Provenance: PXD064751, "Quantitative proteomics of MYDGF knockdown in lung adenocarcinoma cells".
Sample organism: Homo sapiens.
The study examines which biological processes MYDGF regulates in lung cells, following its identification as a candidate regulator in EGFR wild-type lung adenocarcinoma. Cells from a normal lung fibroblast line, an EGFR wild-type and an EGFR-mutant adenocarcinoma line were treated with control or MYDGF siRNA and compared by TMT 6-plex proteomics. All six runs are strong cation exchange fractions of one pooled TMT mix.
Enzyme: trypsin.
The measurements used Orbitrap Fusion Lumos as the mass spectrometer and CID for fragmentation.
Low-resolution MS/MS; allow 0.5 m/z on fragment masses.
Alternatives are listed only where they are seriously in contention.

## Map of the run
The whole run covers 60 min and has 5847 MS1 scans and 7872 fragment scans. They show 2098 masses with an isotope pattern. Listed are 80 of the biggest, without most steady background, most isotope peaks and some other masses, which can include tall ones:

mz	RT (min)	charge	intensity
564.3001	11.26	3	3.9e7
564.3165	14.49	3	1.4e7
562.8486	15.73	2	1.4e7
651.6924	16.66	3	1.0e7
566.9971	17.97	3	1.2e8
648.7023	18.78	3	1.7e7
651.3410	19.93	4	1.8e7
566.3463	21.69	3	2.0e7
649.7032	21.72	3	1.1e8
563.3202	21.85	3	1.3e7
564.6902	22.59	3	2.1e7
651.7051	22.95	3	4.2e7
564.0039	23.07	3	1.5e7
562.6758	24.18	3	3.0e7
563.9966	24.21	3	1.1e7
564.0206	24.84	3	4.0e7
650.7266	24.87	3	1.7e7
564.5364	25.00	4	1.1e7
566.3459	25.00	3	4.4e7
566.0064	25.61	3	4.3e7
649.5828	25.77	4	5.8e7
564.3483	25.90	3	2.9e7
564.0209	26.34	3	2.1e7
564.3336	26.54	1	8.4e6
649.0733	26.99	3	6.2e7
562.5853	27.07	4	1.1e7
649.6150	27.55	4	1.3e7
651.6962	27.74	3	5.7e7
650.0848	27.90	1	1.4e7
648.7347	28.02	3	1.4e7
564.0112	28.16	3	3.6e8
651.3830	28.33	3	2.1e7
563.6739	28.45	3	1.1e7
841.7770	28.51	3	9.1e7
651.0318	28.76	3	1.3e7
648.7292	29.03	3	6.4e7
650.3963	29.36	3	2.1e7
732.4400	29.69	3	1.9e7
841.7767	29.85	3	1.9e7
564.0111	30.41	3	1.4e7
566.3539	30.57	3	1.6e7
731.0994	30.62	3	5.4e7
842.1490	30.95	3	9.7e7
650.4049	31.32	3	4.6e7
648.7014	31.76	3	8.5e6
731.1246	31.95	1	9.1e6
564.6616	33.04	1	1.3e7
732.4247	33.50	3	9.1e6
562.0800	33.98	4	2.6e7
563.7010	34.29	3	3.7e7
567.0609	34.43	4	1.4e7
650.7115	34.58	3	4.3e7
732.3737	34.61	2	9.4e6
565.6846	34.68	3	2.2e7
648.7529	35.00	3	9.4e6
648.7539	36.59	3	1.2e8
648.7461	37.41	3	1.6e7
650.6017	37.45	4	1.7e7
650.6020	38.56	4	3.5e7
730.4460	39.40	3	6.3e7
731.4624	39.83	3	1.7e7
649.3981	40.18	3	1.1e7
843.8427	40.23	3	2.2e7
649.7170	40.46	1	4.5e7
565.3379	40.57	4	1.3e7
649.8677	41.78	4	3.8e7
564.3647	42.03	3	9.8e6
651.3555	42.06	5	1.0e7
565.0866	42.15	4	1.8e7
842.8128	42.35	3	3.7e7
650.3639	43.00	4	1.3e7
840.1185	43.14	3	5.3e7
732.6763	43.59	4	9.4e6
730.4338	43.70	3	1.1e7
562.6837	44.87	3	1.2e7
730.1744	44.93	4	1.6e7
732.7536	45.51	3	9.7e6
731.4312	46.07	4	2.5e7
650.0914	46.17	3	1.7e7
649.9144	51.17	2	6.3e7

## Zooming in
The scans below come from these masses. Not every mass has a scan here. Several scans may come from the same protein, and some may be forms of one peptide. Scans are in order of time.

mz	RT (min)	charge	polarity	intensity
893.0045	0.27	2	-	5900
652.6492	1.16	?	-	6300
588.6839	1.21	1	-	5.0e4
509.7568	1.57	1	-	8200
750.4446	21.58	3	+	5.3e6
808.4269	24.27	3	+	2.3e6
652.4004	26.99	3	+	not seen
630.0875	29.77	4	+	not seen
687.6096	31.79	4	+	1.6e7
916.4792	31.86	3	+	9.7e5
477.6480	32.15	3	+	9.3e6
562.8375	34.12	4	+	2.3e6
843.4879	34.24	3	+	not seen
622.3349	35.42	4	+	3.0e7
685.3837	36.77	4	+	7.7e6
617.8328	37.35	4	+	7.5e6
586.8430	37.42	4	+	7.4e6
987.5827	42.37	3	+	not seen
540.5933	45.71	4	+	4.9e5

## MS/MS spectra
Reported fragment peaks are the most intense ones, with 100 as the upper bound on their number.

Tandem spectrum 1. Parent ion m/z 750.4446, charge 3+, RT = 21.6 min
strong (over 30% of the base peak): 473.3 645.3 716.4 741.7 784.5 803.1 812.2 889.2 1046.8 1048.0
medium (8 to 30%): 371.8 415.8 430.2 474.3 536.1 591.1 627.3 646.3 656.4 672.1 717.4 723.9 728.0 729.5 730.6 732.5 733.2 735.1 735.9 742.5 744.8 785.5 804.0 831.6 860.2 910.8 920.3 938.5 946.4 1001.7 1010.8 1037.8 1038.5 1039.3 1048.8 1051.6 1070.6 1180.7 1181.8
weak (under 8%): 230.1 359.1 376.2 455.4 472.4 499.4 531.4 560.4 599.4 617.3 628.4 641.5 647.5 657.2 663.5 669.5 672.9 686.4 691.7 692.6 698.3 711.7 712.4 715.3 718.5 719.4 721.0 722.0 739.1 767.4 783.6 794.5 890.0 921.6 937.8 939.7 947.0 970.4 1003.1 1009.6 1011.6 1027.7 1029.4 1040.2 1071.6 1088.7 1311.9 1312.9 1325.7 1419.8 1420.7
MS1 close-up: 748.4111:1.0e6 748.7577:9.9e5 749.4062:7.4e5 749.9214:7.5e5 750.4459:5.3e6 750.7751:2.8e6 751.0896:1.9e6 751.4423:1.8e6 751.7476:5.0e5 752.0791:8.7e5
Suggested sequence: [+229.1629]-EATNPPVIQE[-18.0106]EK[+229.1629]PK[+229.1629]
Probability: 0.50
Next best: [+229.1629]-EATNPPVIQEE[-18.0106]K[+229.1629]PK[+229.1629] (0.40)
Fragment assignments, taking the likeliest candidate: {"b1": 359.1, "b5++": 371.8, "y1": 376.2, "y3++": 415.8, "b2": 430.2, "y2": 473.3, "y2 M+1": 474.3, "b3": 531.4, "y5++ or y10+++": 536.1, "b4-H2O": 627.3, "b4": 645.3, "b4 M+1": 646.3, "y7++": 656.4, "parent-H2O+++": 744.8, "y10++": 803.1, "y11++": 860.2, "b12++": 889.2, "y12++": 910.8, "b7": 938.5, "b7 M+1": 939.7, "y13++": 946.4, "b8": 1051.6, "y5": 1070.6, "y5 M+1": 1071.6, "y6-H2O": 1180.7, "y6-H2O M+1": 1181.8, "y7": 1311.9, "b11": 1419.8}

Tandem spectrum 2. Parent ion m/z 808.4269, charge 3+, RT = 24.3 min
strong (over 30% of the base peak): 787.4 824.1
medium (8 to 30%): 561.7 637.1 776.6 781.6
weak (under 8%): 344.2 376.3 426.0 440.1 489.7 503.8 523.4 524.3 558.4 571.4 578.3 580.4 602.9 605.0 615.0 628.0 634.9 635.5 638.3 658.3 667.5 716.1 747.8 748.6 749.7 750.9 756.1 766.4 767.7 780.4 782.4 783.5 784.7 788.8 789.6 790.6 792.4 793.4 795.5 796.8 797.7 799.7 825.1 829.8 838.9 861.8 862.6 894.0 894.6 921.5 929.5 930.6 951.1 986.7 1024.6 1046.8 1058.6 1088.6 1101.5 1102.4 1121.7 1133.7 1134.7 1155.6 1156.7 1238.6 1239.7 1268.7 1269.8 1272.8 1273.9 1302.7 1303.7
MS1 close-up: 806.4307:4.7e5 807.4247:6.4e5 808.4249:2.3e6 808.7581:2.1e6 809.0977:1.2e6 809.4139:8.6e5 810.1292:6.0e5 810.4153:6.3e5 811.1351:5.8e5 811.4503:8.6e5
Suggested sequence: [+229.1629]-K[+229.1629]AGYQDM[+15.9949]PEYENFK[+229.1629]
Probability: 0.99
Fragment assignments: {"y1": 376.3, "b6++": 561.7, "y7++": 578.3, "b7++": 634.9, "b9++": 747.8, "y4": 766.4, "y5": 929.5, "y5 M+1": 930.6, "b12++": 951.1, "b13++": 1024.6, "b6": 1121.7, "y7": 1155.6, "y7 M+1": 1156.7, "b7": 1268.7, "b7 M+1": 1269.8, "y8": 1302.7, "y8 M+1": 1303.7}

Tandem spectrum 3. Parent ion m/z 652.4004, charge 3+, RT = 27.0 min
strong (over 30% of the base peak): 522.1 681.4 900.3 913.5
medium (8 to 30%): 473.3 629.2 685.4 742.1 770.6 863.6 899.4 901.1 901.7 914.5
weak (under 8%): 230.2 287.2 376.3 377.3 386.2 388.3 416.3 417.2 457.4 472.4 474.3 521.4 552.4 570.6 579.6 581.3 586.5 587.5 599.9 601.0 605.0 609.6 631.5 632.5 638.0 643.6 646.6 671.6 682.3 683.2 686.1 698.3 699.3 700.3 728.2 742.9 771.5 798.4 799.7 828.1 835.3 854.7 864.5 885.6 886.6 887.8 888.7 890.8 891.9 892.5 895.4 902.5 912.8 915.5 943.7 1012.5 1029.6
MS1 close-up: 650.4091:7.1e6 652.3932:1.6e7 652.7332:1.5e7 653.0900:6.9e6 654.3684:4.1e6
Suggested sequence: [+229.1629]-GEGPEVDVK[+229.1629]LPK[+229.1629]
Probability: 0.99
Fragment assignments: {"y1": 376.3, "y1 M+1": 377.3, "b2": 416.3, "b2 M+1": 417.2, "y4++": 472.4, "y2 or b3": 473.3, "y5++": 522.1, "y6++": 579.6, "y3": 586.5, "y3 M+1": 587.5, "y7++": 629.2, "b5-H2O": 681.4, "b5-H2O M+1": 682.3, "b9++": 685.4, "b5": 699.3, "b5 M+1": 700.3, "b10++ or y9++": 742.1, "y10++": 770.6, "b6": 798.4, "y11++": 835.3, "b7": 913.5, "b7 M+1": 914.5, "y4": 943.7, "b8": 1012.5}

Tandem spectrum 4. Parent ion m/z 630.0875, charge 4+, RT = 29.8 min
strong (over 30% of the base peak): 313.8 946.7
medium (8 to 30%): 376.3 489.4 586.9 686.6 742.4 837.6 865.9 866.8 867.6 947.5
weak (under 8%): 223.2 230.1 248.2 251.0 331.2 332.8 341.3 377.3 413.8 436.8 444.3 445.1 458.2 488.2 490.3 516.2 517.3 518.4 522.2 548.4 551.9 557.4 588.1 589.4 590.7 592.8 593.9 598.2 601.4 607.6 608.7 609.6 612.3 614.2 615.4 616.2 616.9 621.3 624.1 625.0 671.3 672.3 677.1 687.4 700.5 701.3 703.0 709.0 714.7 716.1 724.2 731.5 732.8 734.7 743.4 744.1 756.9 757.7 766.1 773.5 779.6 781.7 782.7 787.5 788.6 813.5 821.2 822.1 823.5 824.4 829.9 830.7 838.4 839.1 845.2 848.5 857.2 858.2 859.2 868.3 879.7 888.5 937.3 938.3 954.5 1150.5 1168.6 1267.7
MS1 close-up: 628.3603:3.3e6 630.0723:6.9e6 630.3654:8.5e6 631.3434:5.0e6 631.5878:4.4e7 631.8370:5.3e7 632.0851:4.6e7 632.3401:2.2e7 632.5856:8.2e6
Suggested sequence: [+229.1629]-VDINAPDVDVHGPDW[+31.9898]HLK[+229.1629]
Probability: 0.90
Fragment assignments: {"y3++": 313.8, "y1": 376.3, "y1 M+1": 377.3, "y2": 489.4, "y2 M+1": 490.3, "b3": 557.4, "y13-H2O+++": 586.9, "b4": 671.3, "b4 M+1": 672.3, "b11++": 703.0, "b12++": 731.5, "b5": 742.4, "b5 M+1": 743.4, "b14++": 837.6, "y13++": 888.5, "b15++": 946.7, "b7": 954.5, "b9": 1168.6}

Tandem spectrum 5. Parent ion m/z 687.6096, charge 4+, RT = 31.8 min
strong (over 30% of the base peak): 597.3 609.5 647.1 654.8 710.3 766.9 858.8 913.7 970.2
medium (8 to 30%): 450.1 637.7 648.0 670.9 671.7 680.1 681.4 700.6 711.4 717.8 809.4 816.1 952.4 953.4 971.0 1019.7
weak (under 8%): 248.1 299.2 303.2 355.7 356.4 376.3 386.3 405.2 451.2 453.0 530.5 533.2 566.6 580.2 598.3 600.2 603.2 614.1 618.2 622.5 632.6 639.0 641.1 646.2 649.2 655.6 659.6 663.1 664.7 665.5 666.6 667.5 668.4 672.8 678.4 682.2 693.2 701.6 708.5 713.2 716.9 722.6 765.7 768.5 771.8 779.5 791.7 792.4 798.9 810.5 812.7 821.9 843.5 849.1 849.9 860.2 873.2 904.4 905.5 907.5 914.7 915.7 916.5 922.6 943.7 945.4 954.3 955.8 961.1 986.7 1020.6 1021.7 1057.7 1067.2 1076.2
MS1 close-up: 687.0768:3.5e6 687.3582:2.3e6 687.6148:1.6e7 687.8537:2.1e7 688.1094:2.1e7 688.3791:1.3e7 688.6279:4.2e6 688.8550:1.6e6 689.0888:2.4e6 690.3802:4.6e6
Suggested sequence: [+229.1629]-RIPIHNEDITYDELVLM[+15.9949]M[+15.9949]QR
Probability: 0.99
Fragment assignments: {"b1": 386.3, "y6++": 405.2, "y3": 450.1, "y3 M+1": 451.2, "y4": 597.3, "y4 M+1": 598.3, "b13+++": 609.5, "b14+++": 647.1, "y10++": 665.5, "b15+++": 680.1, "y5": 710.3, "y5 M+1": 711.4, "b16+++": 717.8, "b17+++": 766.9, "b11++": 791.7, "y6": 809.4, "y6 M+1": 810.5, "b18+++": 816.1, "b12++": 849.1, "b19+++": 858.8, "b13++": 913.7, "b14++": 970.2, "b15++": 1019.7, "b16++": 1076.2}

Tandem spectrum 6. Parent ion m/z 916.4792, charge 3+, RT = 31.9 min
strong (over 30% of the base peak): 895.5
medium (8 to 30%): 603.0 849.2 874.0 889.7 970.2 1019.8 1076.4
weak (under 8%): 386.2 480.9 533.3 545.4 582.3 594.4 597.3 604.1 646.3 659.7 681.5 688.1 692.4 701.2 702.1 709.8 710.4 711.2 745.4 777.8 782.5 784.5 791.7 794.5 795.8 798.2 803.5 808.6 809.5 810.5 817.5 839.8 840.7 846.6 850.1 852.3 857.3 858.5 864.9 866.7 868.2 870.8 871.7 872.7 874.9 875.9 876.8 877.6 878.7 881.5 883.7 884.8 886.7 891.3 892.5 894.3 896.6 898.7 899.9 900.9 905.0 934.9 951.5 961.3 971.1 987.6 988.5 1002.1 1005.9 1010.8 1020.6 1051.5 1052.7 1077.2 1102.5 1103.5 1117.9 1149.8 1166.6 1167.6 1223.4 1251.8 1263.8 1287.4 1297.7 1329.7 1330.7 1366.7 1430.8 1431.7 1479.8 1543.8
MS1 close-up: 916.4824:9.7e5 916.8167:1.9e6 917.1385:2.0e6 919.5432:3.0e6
Same neutral mass as scan 5, at another charge and at about the same time. Shared peaks include scan 5's b11++, b12++, b14++, b15++, y4, y5 and y6.
Suggested sequence: [+229.1629]-RIPIHNEDITYDELVLM[+15.9949]M[+15.9949]QR
Probability: 0.99
Fragment assignments: {"b7++": 545.4, "y4": 597.3, "b8++": 603.0, "b9++": 659.7, "y5": 710.4, "y5 M+1": 711.2, "b11++": 791.7, "y6": 809.5, "y6 M+1": 810.5, "b5": 846.6, "b12++": 849.2, "b14++": 970.2, "b15++": 1019.8, "y8": 1051.5, "y8 M+1": 1052.7, "b16++ or y17++": 1076.4, "b17++": 1149.8, "y9": 1166.6, "y9 M+1": 1167.6, "b19++": 1287.4, "y12": 1543.8}

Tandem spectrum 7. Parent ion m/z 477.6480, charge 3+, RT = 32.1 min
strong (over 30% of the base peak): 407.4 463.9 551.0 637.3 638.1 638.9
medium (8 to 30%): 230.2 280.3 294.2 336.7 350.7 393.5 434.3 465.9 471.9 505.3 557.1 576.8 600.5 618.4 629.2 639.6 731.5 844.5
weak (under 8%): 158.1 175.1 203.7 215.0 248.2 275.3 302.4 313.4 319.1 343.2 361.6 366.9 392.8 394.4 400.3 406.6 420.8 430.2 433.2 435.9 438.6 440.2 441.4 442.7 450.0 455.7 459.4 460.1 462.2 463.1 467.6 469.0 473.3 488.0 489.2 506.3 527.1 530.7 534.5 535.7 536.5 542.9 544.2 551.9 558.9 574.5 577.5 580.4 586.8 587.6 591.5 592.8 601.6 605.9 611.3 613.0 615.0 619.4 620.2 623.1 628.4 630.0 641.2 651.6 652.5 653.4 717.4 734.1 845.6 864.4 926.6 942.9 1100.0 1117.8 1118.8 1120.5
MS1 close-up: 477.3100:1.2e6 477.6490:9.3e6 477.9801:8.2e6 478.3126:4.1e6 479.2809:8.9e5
Suggested sequence: [+229.1629]-K[+229.1629]ILIWSGR
Probability: 0.99
Fragment assignments: {"y1-NH3": 158.1, "y1": 175.1, "b1++": 294.2, "b2++": 350.7, "b3++": 407.4, "b4++": 463.9, "parent-H2O+++": 471.9, "y4": 505.3, "y4 M+1": 506.3, "b5++": 557.1, "b6++": 600.5, "y5": 618.4, "y5 M+1": 619.4, "b7++": 629.2, "y6": 731.5, "y7": 844.5, "y7 M+1": 845.6}

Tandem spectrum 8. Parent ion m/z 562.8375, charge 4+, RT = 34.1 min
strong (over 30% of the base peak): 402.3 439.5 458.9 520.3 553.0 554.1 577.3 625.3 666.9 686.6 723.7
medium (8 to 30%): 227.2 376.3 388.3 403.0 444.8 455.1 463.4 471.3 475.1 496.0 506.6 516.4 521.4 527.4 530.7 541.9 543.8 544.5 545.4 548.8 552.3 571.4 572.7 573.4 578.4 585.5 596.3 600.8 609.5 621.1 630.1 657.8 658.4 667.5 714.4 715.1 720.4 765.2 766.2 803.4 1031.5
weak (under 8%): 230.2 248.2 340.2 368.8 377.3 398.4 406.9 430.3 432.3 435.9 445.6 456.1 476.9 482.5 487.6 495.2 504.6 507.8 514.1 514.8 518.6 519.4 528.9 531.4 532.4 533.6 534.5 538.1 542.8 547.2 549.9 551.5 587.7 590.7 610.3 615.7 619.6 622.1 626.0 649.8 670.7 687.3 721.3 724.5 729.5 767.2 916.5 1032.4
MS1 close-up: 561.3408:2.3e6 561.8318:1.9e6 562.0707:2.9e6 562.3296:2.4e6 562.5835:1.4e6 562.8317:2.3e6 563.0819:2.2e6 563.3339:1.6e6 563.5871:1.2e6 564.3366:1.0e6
Suggested sequence: [+229.1629]-ISM[+15.9949]PEIDLNLK[+229.1629]GSK[+229.1629]
Probability: 0.99
Fragment assignments: {"y1": 376.3, "y1 M+1": 377.3, "a2": 402.3, "b2": 430.3, "y4++": 439.5, "b6++": 458.9, "y2": 463.4, "y5++": 496.0, "b7++": 516.4, "y3": 520.3, "y3 M+1": 521.4, "y6++": 553.0, "b8++": 572.7, "b3": 577.3, "b3 M+1": 578.4, "y7++": 609.5, "b9++": 630.1, "y8++": 666.9, "b10++": 686.6, "y9++": 723.7, "b5": 803.4, "b6": 916.5, "b7": 1031.5, "b7 M+1": 1032.4}

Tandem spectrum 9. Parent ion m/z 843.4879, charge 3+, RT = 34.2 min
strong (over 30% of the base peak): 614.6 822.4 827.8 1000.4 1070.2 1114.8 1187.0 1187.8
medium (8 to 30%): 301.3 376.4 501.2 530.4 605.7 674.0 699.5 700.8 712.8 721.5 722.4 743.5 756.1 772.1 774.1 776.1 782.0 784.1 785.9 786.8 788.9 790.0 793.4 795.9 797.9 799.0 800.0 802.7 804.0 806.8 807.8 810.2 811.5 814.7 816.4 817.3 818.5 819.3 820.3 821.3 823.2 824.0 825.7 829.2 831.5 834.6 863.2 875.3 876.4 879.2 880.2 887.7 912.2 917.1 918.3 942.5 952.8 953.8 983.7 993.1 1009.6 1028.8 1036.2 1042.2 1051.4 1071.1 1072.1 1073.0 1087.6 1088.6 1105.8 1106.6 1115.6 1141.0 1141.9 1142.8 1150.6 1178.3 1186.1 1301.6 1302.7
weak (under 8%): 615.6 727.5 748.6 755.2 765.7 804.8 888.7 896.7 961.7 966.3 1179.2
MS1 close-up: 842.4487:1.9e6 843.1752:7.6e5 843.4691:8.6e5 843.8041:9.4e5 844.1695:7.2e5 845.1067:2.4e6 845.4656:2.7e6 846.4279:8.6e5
Suggested sequence: [+229.1629]-APNISM[+31.9898]PDVDLNLK[+229.1629]GPK[+229.1629]
Probability: 0.85
Fragment assignments: {"b1": 301.3, "y1": 376.4, "y3": 530.4, "y7++": 614.6, "y9++": 721.5, "y11++": 827.8, "y4": 887.7, "y4 M+1": 888.7, "y13++": 952.8, "b14++": 1000.4, "b15++": 1028.8, "b8": 1087.6, "b8 M+1": 1088.6, "y6 or y16++": 1114.8, "b10": 1301.6, "b10 M+1": 1302.7}

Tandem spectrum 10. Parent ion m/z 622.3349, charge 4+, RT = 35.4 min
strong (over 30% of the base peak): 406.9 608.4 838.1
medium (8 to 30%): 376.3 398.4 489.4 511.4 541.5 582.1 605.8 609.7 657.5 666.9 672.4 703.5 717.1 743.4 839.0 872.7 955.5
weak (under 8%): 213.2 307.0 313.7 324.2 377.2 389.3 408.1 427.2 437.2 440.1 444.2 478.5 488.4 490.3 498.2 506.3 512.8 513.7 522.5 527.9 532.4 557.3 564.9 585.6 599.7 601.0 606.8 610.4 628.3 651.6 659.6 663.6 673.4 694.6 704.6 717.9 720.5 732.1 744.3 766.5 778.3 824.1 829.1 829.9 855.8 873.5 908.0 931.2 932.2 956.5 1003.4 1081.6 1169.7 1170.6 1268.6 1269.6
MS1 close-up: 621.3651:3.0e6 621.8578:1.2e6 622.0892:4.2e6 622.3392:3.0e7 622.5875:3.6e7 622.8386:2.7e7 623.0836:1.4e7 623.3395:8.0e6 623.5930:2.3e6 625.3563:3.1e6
Suggested sequence: [+229.1629]-VDIDAPDVDVHGPDWHLK[+229.1629]
Probability: 0.99
Fragment assignments: {"y3++": 313.7, "y1": 376.3, "y1 M+1": 377.2, "y4++": 406.9, "y2": 489.4, "y2 M+1": 490.3, "y11+++": 511.4, "y6++": 512.8, "y7++": 541.5, "y13+++": 582.1, "y14+++": 605.8, "y3-H2O": 608.4, "y8++": 609.7, "y9++": 659.6, "b16+++": 666.9, "b4": 672.4, "b4 M+1": 673.4, "b11++": 703.5, "y10++": 717.1, "b12++": 732.1, "b5": 743.4, "b5 M+1": 744.3, "y11++": 766.5, "y12++": 824.1, "b14-H2O++": 829.1, "b14++": 838.1, "y13++": 872.7, "b15++": 931.2, "b7": 955.5, "b7 M+1": 956.5, "b9": 1169.7, "b9 M+1": 1170.6, "b10": 1268.6, "b10 M+1": 1269.6}

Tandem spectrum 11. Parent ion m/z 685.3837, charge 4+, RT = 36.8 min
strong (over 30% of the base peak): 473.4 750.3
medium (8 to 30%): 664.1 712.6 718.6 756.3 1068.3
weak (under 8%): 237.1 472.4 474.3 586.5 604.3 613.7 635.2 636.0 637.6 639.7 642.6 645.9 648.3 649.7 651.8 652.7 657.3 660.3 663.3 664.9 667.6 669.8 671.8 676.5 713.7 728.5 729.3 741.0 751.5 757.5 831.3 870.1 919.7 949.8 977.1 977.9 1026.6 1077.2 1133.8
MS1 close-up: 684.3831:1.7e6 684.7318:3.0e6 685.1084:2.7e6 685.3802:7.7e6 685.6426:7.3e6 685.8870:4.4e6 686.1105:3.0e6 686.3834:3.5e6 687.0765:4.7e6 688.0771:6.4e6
Suggested sequence: [+229.1629]-FSM[+15.9949]PGFK[+229.1629]GEGPEVDVTLPK[+229.1629]
Probability: 0.99
Fragment assignments: {"y2": 473.4, "y2 M+1": 474.3, "b8++": 664.1, "b9++": 728.5, "b13++": 919.7, "b14++": 977.1, "b15++": 1026.6, "b16-H2O++": 1068.3, "b16++": 1077.2, "b17++": 1133.8}

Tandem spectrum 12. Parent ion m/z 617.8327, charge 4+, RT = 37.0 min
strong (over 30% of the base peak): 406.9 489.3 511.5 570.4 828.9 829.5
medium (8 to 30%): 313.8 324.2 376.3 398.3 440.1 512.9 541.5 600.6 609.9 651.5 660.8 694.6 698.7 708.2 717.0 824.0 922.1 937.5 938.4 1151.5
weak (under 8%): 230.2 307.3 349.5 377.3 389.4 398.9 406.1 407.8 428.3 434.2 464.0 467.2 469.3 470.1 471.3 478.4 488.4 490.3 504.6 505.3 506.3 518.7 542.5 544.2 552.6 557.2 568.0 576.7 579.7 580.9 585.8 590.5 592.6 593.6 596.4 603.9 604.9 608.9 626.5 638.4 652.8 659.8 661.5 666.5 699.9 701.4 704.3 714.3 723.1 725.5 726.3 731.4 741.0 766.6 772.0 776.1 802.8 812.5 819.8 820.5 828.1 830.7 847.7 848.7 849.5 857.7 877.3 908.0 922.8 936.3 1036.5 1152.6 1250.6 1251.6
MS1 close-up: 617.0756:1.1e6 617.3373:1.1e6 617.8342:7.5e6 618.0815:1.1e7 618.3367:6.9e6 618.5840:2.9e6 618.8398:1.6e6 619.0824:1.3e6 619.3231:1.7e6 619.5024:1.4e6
Against scan 10, the neutral mass is about 18.01 Da lighter. Recurring here: scan 10's y3++, y4++, y6++, y7++, y8++, y10++, y11+++ and y12++. Shifted by that mass, divided by the ion's charge: that scan's b5 to 725.5, b7 to 937.5, b9 to 1151.5, b10 to 1250.6, b11++ to 694.6.
Suggested sequence: [+229.1629]-VDID[-18.0106]APDVDVHGPDWHLK[+229.1629]
Probability: 0.65
Next best: [+229.1629]-VD[-18.0106]IDAPDVDVHGPDWHLK[+229.1629] (0.20)
Fragment assignments, taking the likeliest candidate: {"y3++": 313.8, "y1": 376.3, "y1 M+1": 377.3, "y4++": 406.9, "y9+++": 440.1, "y2": 489.3, "y2 M+1": 490.3, "y11+++": 511.5, "y6++": 512.9, "y7++": 541.5, "b3": 557.2, "y8++": 609.9, "b16+++": 660.8, "b11++": 694.6, "b17+++": 698.7, "y10++": 717.0, "b5": 725.5, "y4": 812.5, "y12++": 824.0, "b14++": 828.9, "b15++": 922.1, "b7": 937.5, "b7 M+1": 938.4, "b8": 1036.5, "b9": 1151.5, "b9 M+1": 1152.6, "b10": 1250.6, "b10 M+1": 1251.6}

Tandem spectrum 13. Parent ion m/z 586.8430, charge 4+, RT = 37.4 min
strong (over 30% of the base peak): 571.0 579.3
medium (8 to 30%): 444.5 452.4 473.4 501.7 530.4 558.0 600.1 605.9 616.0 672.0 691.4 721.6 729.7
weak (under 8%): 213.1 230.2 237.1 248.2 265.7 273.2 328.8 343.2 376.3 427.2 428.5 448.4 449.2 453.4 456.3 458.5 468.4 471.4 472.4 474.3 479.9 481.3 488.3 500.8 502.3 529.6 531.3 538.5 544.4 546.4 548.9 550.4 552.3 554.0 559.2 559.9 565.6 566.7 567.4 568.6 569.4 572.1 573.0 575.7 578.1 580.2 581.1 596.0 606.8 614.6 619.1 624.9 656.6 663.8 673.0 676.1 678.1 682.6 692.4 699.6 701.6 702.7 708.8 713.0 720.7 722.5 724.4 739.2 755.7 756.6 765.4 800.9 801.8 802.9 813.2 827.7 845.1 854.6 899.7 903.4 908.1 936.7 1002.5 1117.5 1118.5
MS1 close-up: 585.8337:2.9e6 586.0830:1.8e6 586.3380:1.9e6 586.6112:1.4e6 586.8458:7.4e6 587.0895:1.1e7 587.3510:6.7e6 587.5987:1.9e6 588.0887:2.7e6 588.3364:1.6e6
Against scan 9, this peptide measures about 184.10 Da lighter. Recurring here: scan 9's y1, y3, y7++, y9++ and y11++. Shifted by that mass, divided by the ion's charge: that scan's b8 to 903.4 (b6 here), b10 to 1117.5 (b8 here), b14++ to 908.1 (b12++ here).
Suggested sequence: [+229.1629]-NISM[+15.9949]PDVDLNLK[+229.1629]GPK[+229.1629]
Probability: 0.90
Fragment assignments: {"y1": 376.3, "y4++": 444.5, "b6++": 452.4, "y2": 473.4, "y2 M+1": 474.3, "b7++": 501.7, "y3": 530.4, "y3 M+1": 531.3, "b3": 544.4, "y6++": 558.0, "y7++": 614.6, "b9++": 616.0, "y8++": 672.0, "b4": 691.4, "b4 M+1": 692.4, "y9++": 721.6, "b11++": 729.7, "y11++": 827.7, "b6": 903.4, "b12++": 908.1, "b7": 1002.5, "b8": 1117.5, "b8 M+1": 1118.5}

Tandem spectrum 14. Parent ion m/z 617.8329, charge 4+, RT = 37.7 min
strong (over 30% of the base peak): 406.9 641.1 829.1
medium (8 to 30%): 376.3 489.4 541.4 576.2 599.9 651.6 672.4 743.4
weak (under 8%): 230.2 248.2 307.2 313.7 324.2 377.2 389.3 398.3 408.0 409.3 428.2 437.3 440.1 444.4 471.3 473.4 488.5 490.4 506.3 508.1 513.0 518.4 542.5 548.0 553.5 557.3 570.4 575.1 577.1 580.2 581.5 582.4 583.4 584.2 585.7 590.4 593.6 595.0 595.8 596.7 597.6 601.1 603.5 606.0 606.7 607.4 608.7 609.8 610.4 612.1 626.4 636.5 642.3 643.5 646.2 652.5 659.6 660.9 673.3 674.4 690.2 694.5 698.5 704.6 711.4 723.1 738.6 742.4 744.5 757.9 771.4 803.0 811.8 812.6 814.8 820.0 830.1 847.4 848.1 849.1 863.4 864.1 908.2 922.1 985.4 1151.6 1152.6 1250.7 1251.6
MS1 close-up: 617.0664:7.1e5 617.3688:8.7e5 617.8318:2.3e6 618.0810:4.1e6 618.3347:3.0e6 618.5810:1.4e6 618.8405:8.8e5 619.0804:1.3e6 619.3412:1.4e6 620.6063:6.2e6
Suggested sequence: [+229.1629]-VDIDAPD[-18.0106]VDVHGPDWHLK[+229.1629]
Probability: 0.45
Next best: [+229.1629]-VDIDAPDVD[-18.0106]VHGPDWHLK[+229.1629] (0.40)
Fragment assignments, taking the likeliest candidate: {"y3++": 313.7, "y1": 376.3, "y1 M+1": 377.2, "y4++": 406.9, "b2": 444.4, "y2": 489.4, "y2 M+1": 490.4, "y6++": 513.0, "y7++": 541.4, "y13+++ or b9++": 576.2, "y14+++": 599.9, "y9++": 659.6, "b4": 672.4, "b4 M+1": 673.3, "b11++": 694.5, "b12++": 723.1, "b5": 743.4, "b5 M+1": 744.5, "b14++": 829.1, "y13++": 863.4, "b15++": 922.1, "b9": 1151.6, "b9 M+1": 1152.6, "b10": 1250.7, "b10 M+1": 1251.6}

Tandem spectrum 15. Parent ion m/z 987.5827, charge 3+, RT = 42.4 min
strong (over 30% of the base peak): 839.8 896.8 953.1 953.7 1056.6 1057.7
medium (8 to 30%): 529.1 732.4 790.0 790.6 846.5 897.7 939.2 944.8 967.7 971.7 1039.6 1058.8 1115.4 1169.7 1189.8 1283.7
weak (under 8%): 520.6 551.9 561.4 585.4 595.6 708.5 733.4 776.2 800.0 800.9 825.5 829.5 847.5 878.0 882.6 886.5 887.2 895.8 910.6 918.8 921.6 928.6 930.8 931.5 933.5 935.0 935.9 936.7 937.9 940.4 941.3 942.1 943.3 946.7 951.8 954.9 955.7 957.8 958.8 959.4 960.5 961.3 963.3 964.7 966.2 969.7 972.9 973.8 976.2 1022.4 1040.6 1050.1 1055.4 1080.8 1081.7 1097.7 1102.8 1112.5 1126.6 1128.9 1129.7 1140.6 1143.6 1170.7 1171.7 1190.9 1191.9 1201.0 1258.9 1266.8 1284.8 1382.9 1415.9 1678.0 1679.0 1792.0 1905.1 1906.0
Suggested sequence: [+229.1629]-LK[+229.1629]AFLASPEYVNLPINGNGK[+229.1629]Q
Probability: 0.99
Fragment assignments: {"y8++": 529.1, "b6++": 551.9, "y3": 561.4, "y5": 732.4, "y5 M+1": 733.4, "b10++": 790.0, "b11++": 839.8, "y6": 846.5, "y6 M+1": 847.5, "y14++": 886.5, "b12++": 896.8, "b20+++": 939.2, "b13-NH3++": 944.8, "b13++": 953.1, "y8-NH3": 1039.6, "y8-NH3 M+1": 1040.6, "y8": 1056.6, "y8 M+1": 1057.7, "b6": 1102.8, "b16++": 1115.4, "y9": 1169.7, "y9 M+1": 1170.7, "b7": 1189.8, "b7 M+1": 1190.9, "y10": 1283.7, "y10 M+1": 1284.8, "y11": 1382.9, "b9": 1415.9, "b11": 1678.0, "b11 M+1": 1679.0, "b12": 1792.0, "b13": 1905.1, "b13 M+1": 1906.0}

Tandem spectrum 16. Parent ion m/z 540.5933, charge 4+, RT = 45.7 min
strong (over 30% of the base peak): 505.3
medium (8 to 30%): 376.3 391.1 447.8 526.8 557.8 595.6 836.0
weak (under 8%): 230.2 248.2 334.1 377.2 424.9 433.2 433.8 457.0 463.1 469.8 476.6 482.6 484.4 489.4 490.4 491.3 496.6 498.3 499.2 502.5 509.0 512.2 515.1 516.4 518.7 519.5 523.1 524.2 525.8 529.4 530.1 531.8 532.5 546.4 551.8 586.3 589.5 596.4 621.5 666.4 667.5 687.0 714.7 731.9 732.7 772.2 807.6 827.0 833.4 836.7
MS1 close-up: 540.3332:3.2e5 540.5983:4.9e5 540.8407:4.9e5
Suggested sequence: [+229.1629]-LK[+229.1629]LVSELWDAGIK[+229.1629]
Probability: 0.99
Fragment assignments: {"y1": 376.3, "y1 M+1": 377.2, "b4++": 457.0, "y2": 489.4, "y2 M+1": 490.4, "y3": 546.4, "b7++": 621.5, "b9++": 772.2, "b10++": 807.6, "b11-H2O++": 827.0, "b11++": 836.0}

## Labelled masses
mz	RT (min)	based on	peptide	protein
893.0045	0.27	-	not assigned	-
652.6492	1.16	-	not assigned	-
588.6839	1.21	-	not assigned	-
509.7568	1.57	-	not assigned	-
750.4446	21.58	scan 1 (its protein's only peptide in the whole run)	[+229.1629]-EATNPPVIQE[-18.0106]EK[+229.1629]PK[+229.1629] (site uncertain)	PDIA3 (rests on one peptide)
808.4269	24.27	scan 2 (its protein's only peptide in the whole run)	[+229.1629]-K[+229.1629]AGYQDM[+15.9949]PEYENFK[+229.1629]	SEC23B (rests on one peptide)
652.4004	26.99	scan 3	[+229.1629]-GEGPEVDVK[+229.1629]LPK[+229.1629]	AHNAK
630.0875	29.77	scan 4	[+229.1629]-VDINAPDVDVHGPDW[+31.9898]HLK[+229.1629]	AHNAK
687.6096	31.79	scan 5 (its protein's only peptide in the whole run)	[+229.1629]-RIPIHNEDITYDELVLM[+15.9949]M[+15.9949]QR	TFG (rests on one peptide)
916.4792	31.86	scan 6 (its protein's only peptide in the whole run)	[+229.1629]-RIPIHNEDITYDELVLM[+15.9949]M[+15.9949]QR	TFG (rests on one peptide)
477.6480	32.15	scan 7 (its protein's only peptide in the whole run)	[+229.1629]-K[+229.1629]ILIWSGR	FAM162A (rests on one peptide)
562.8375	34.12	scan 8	[+229.1629]-ISM[+15.9949]PEIDLNLK[+229.1629]GSK[+229.1629]	AHNAK
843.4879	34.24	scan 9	[+229.1629]-APNISM[+31.9898]PDVDLNLK[+229.1629]GPK[+229.1629]	AHNAK
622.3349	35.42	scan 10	[+229.1629]-VDIDAPDVDVHGPDWHLK[+229.1629]	AHNAK
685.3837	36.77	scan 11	[+229.1629]-FSM[+15.9949]PGFK[+229.1629]GEGPEVDVTLPK[+229.1629]	AHNAK
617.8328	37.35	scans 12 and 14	[+229.1629]-VDID[-18.0106]APDVDVHGPDWHLK[+229.1629] (site uncertain)	AHNAK
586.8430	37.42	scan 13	[+229.1629]-NISM[+15.9949]PDVDLNLK[+229.1629]GPK[+229.1629]	AHNAK
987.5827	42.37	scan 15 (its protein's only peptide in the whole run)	[+229.1629]-LK[+229.1629]AFLASPEYVNLPINGNGK[+229.1629]Q	GSTP1 (rests on one peptide)
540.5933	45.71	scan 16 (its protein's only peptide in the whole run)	[+229.1629]-LK[+229.1629]LVSELWDAGIK[+229.1629]	HARS1 (rests on one peptide)

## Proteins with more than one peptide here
- Scans 3, 4, 8, 9, 10, 11, 12, 13 and 14: 7 peptides of Neuroblast differentiation-associated protein AHNAK (AHNAK, Q09666). These scans cover residues 731-748, 1397-1408, 2450-2466, 3293-3306, 3584-3601 and 3610-3628 of its 5890 residues.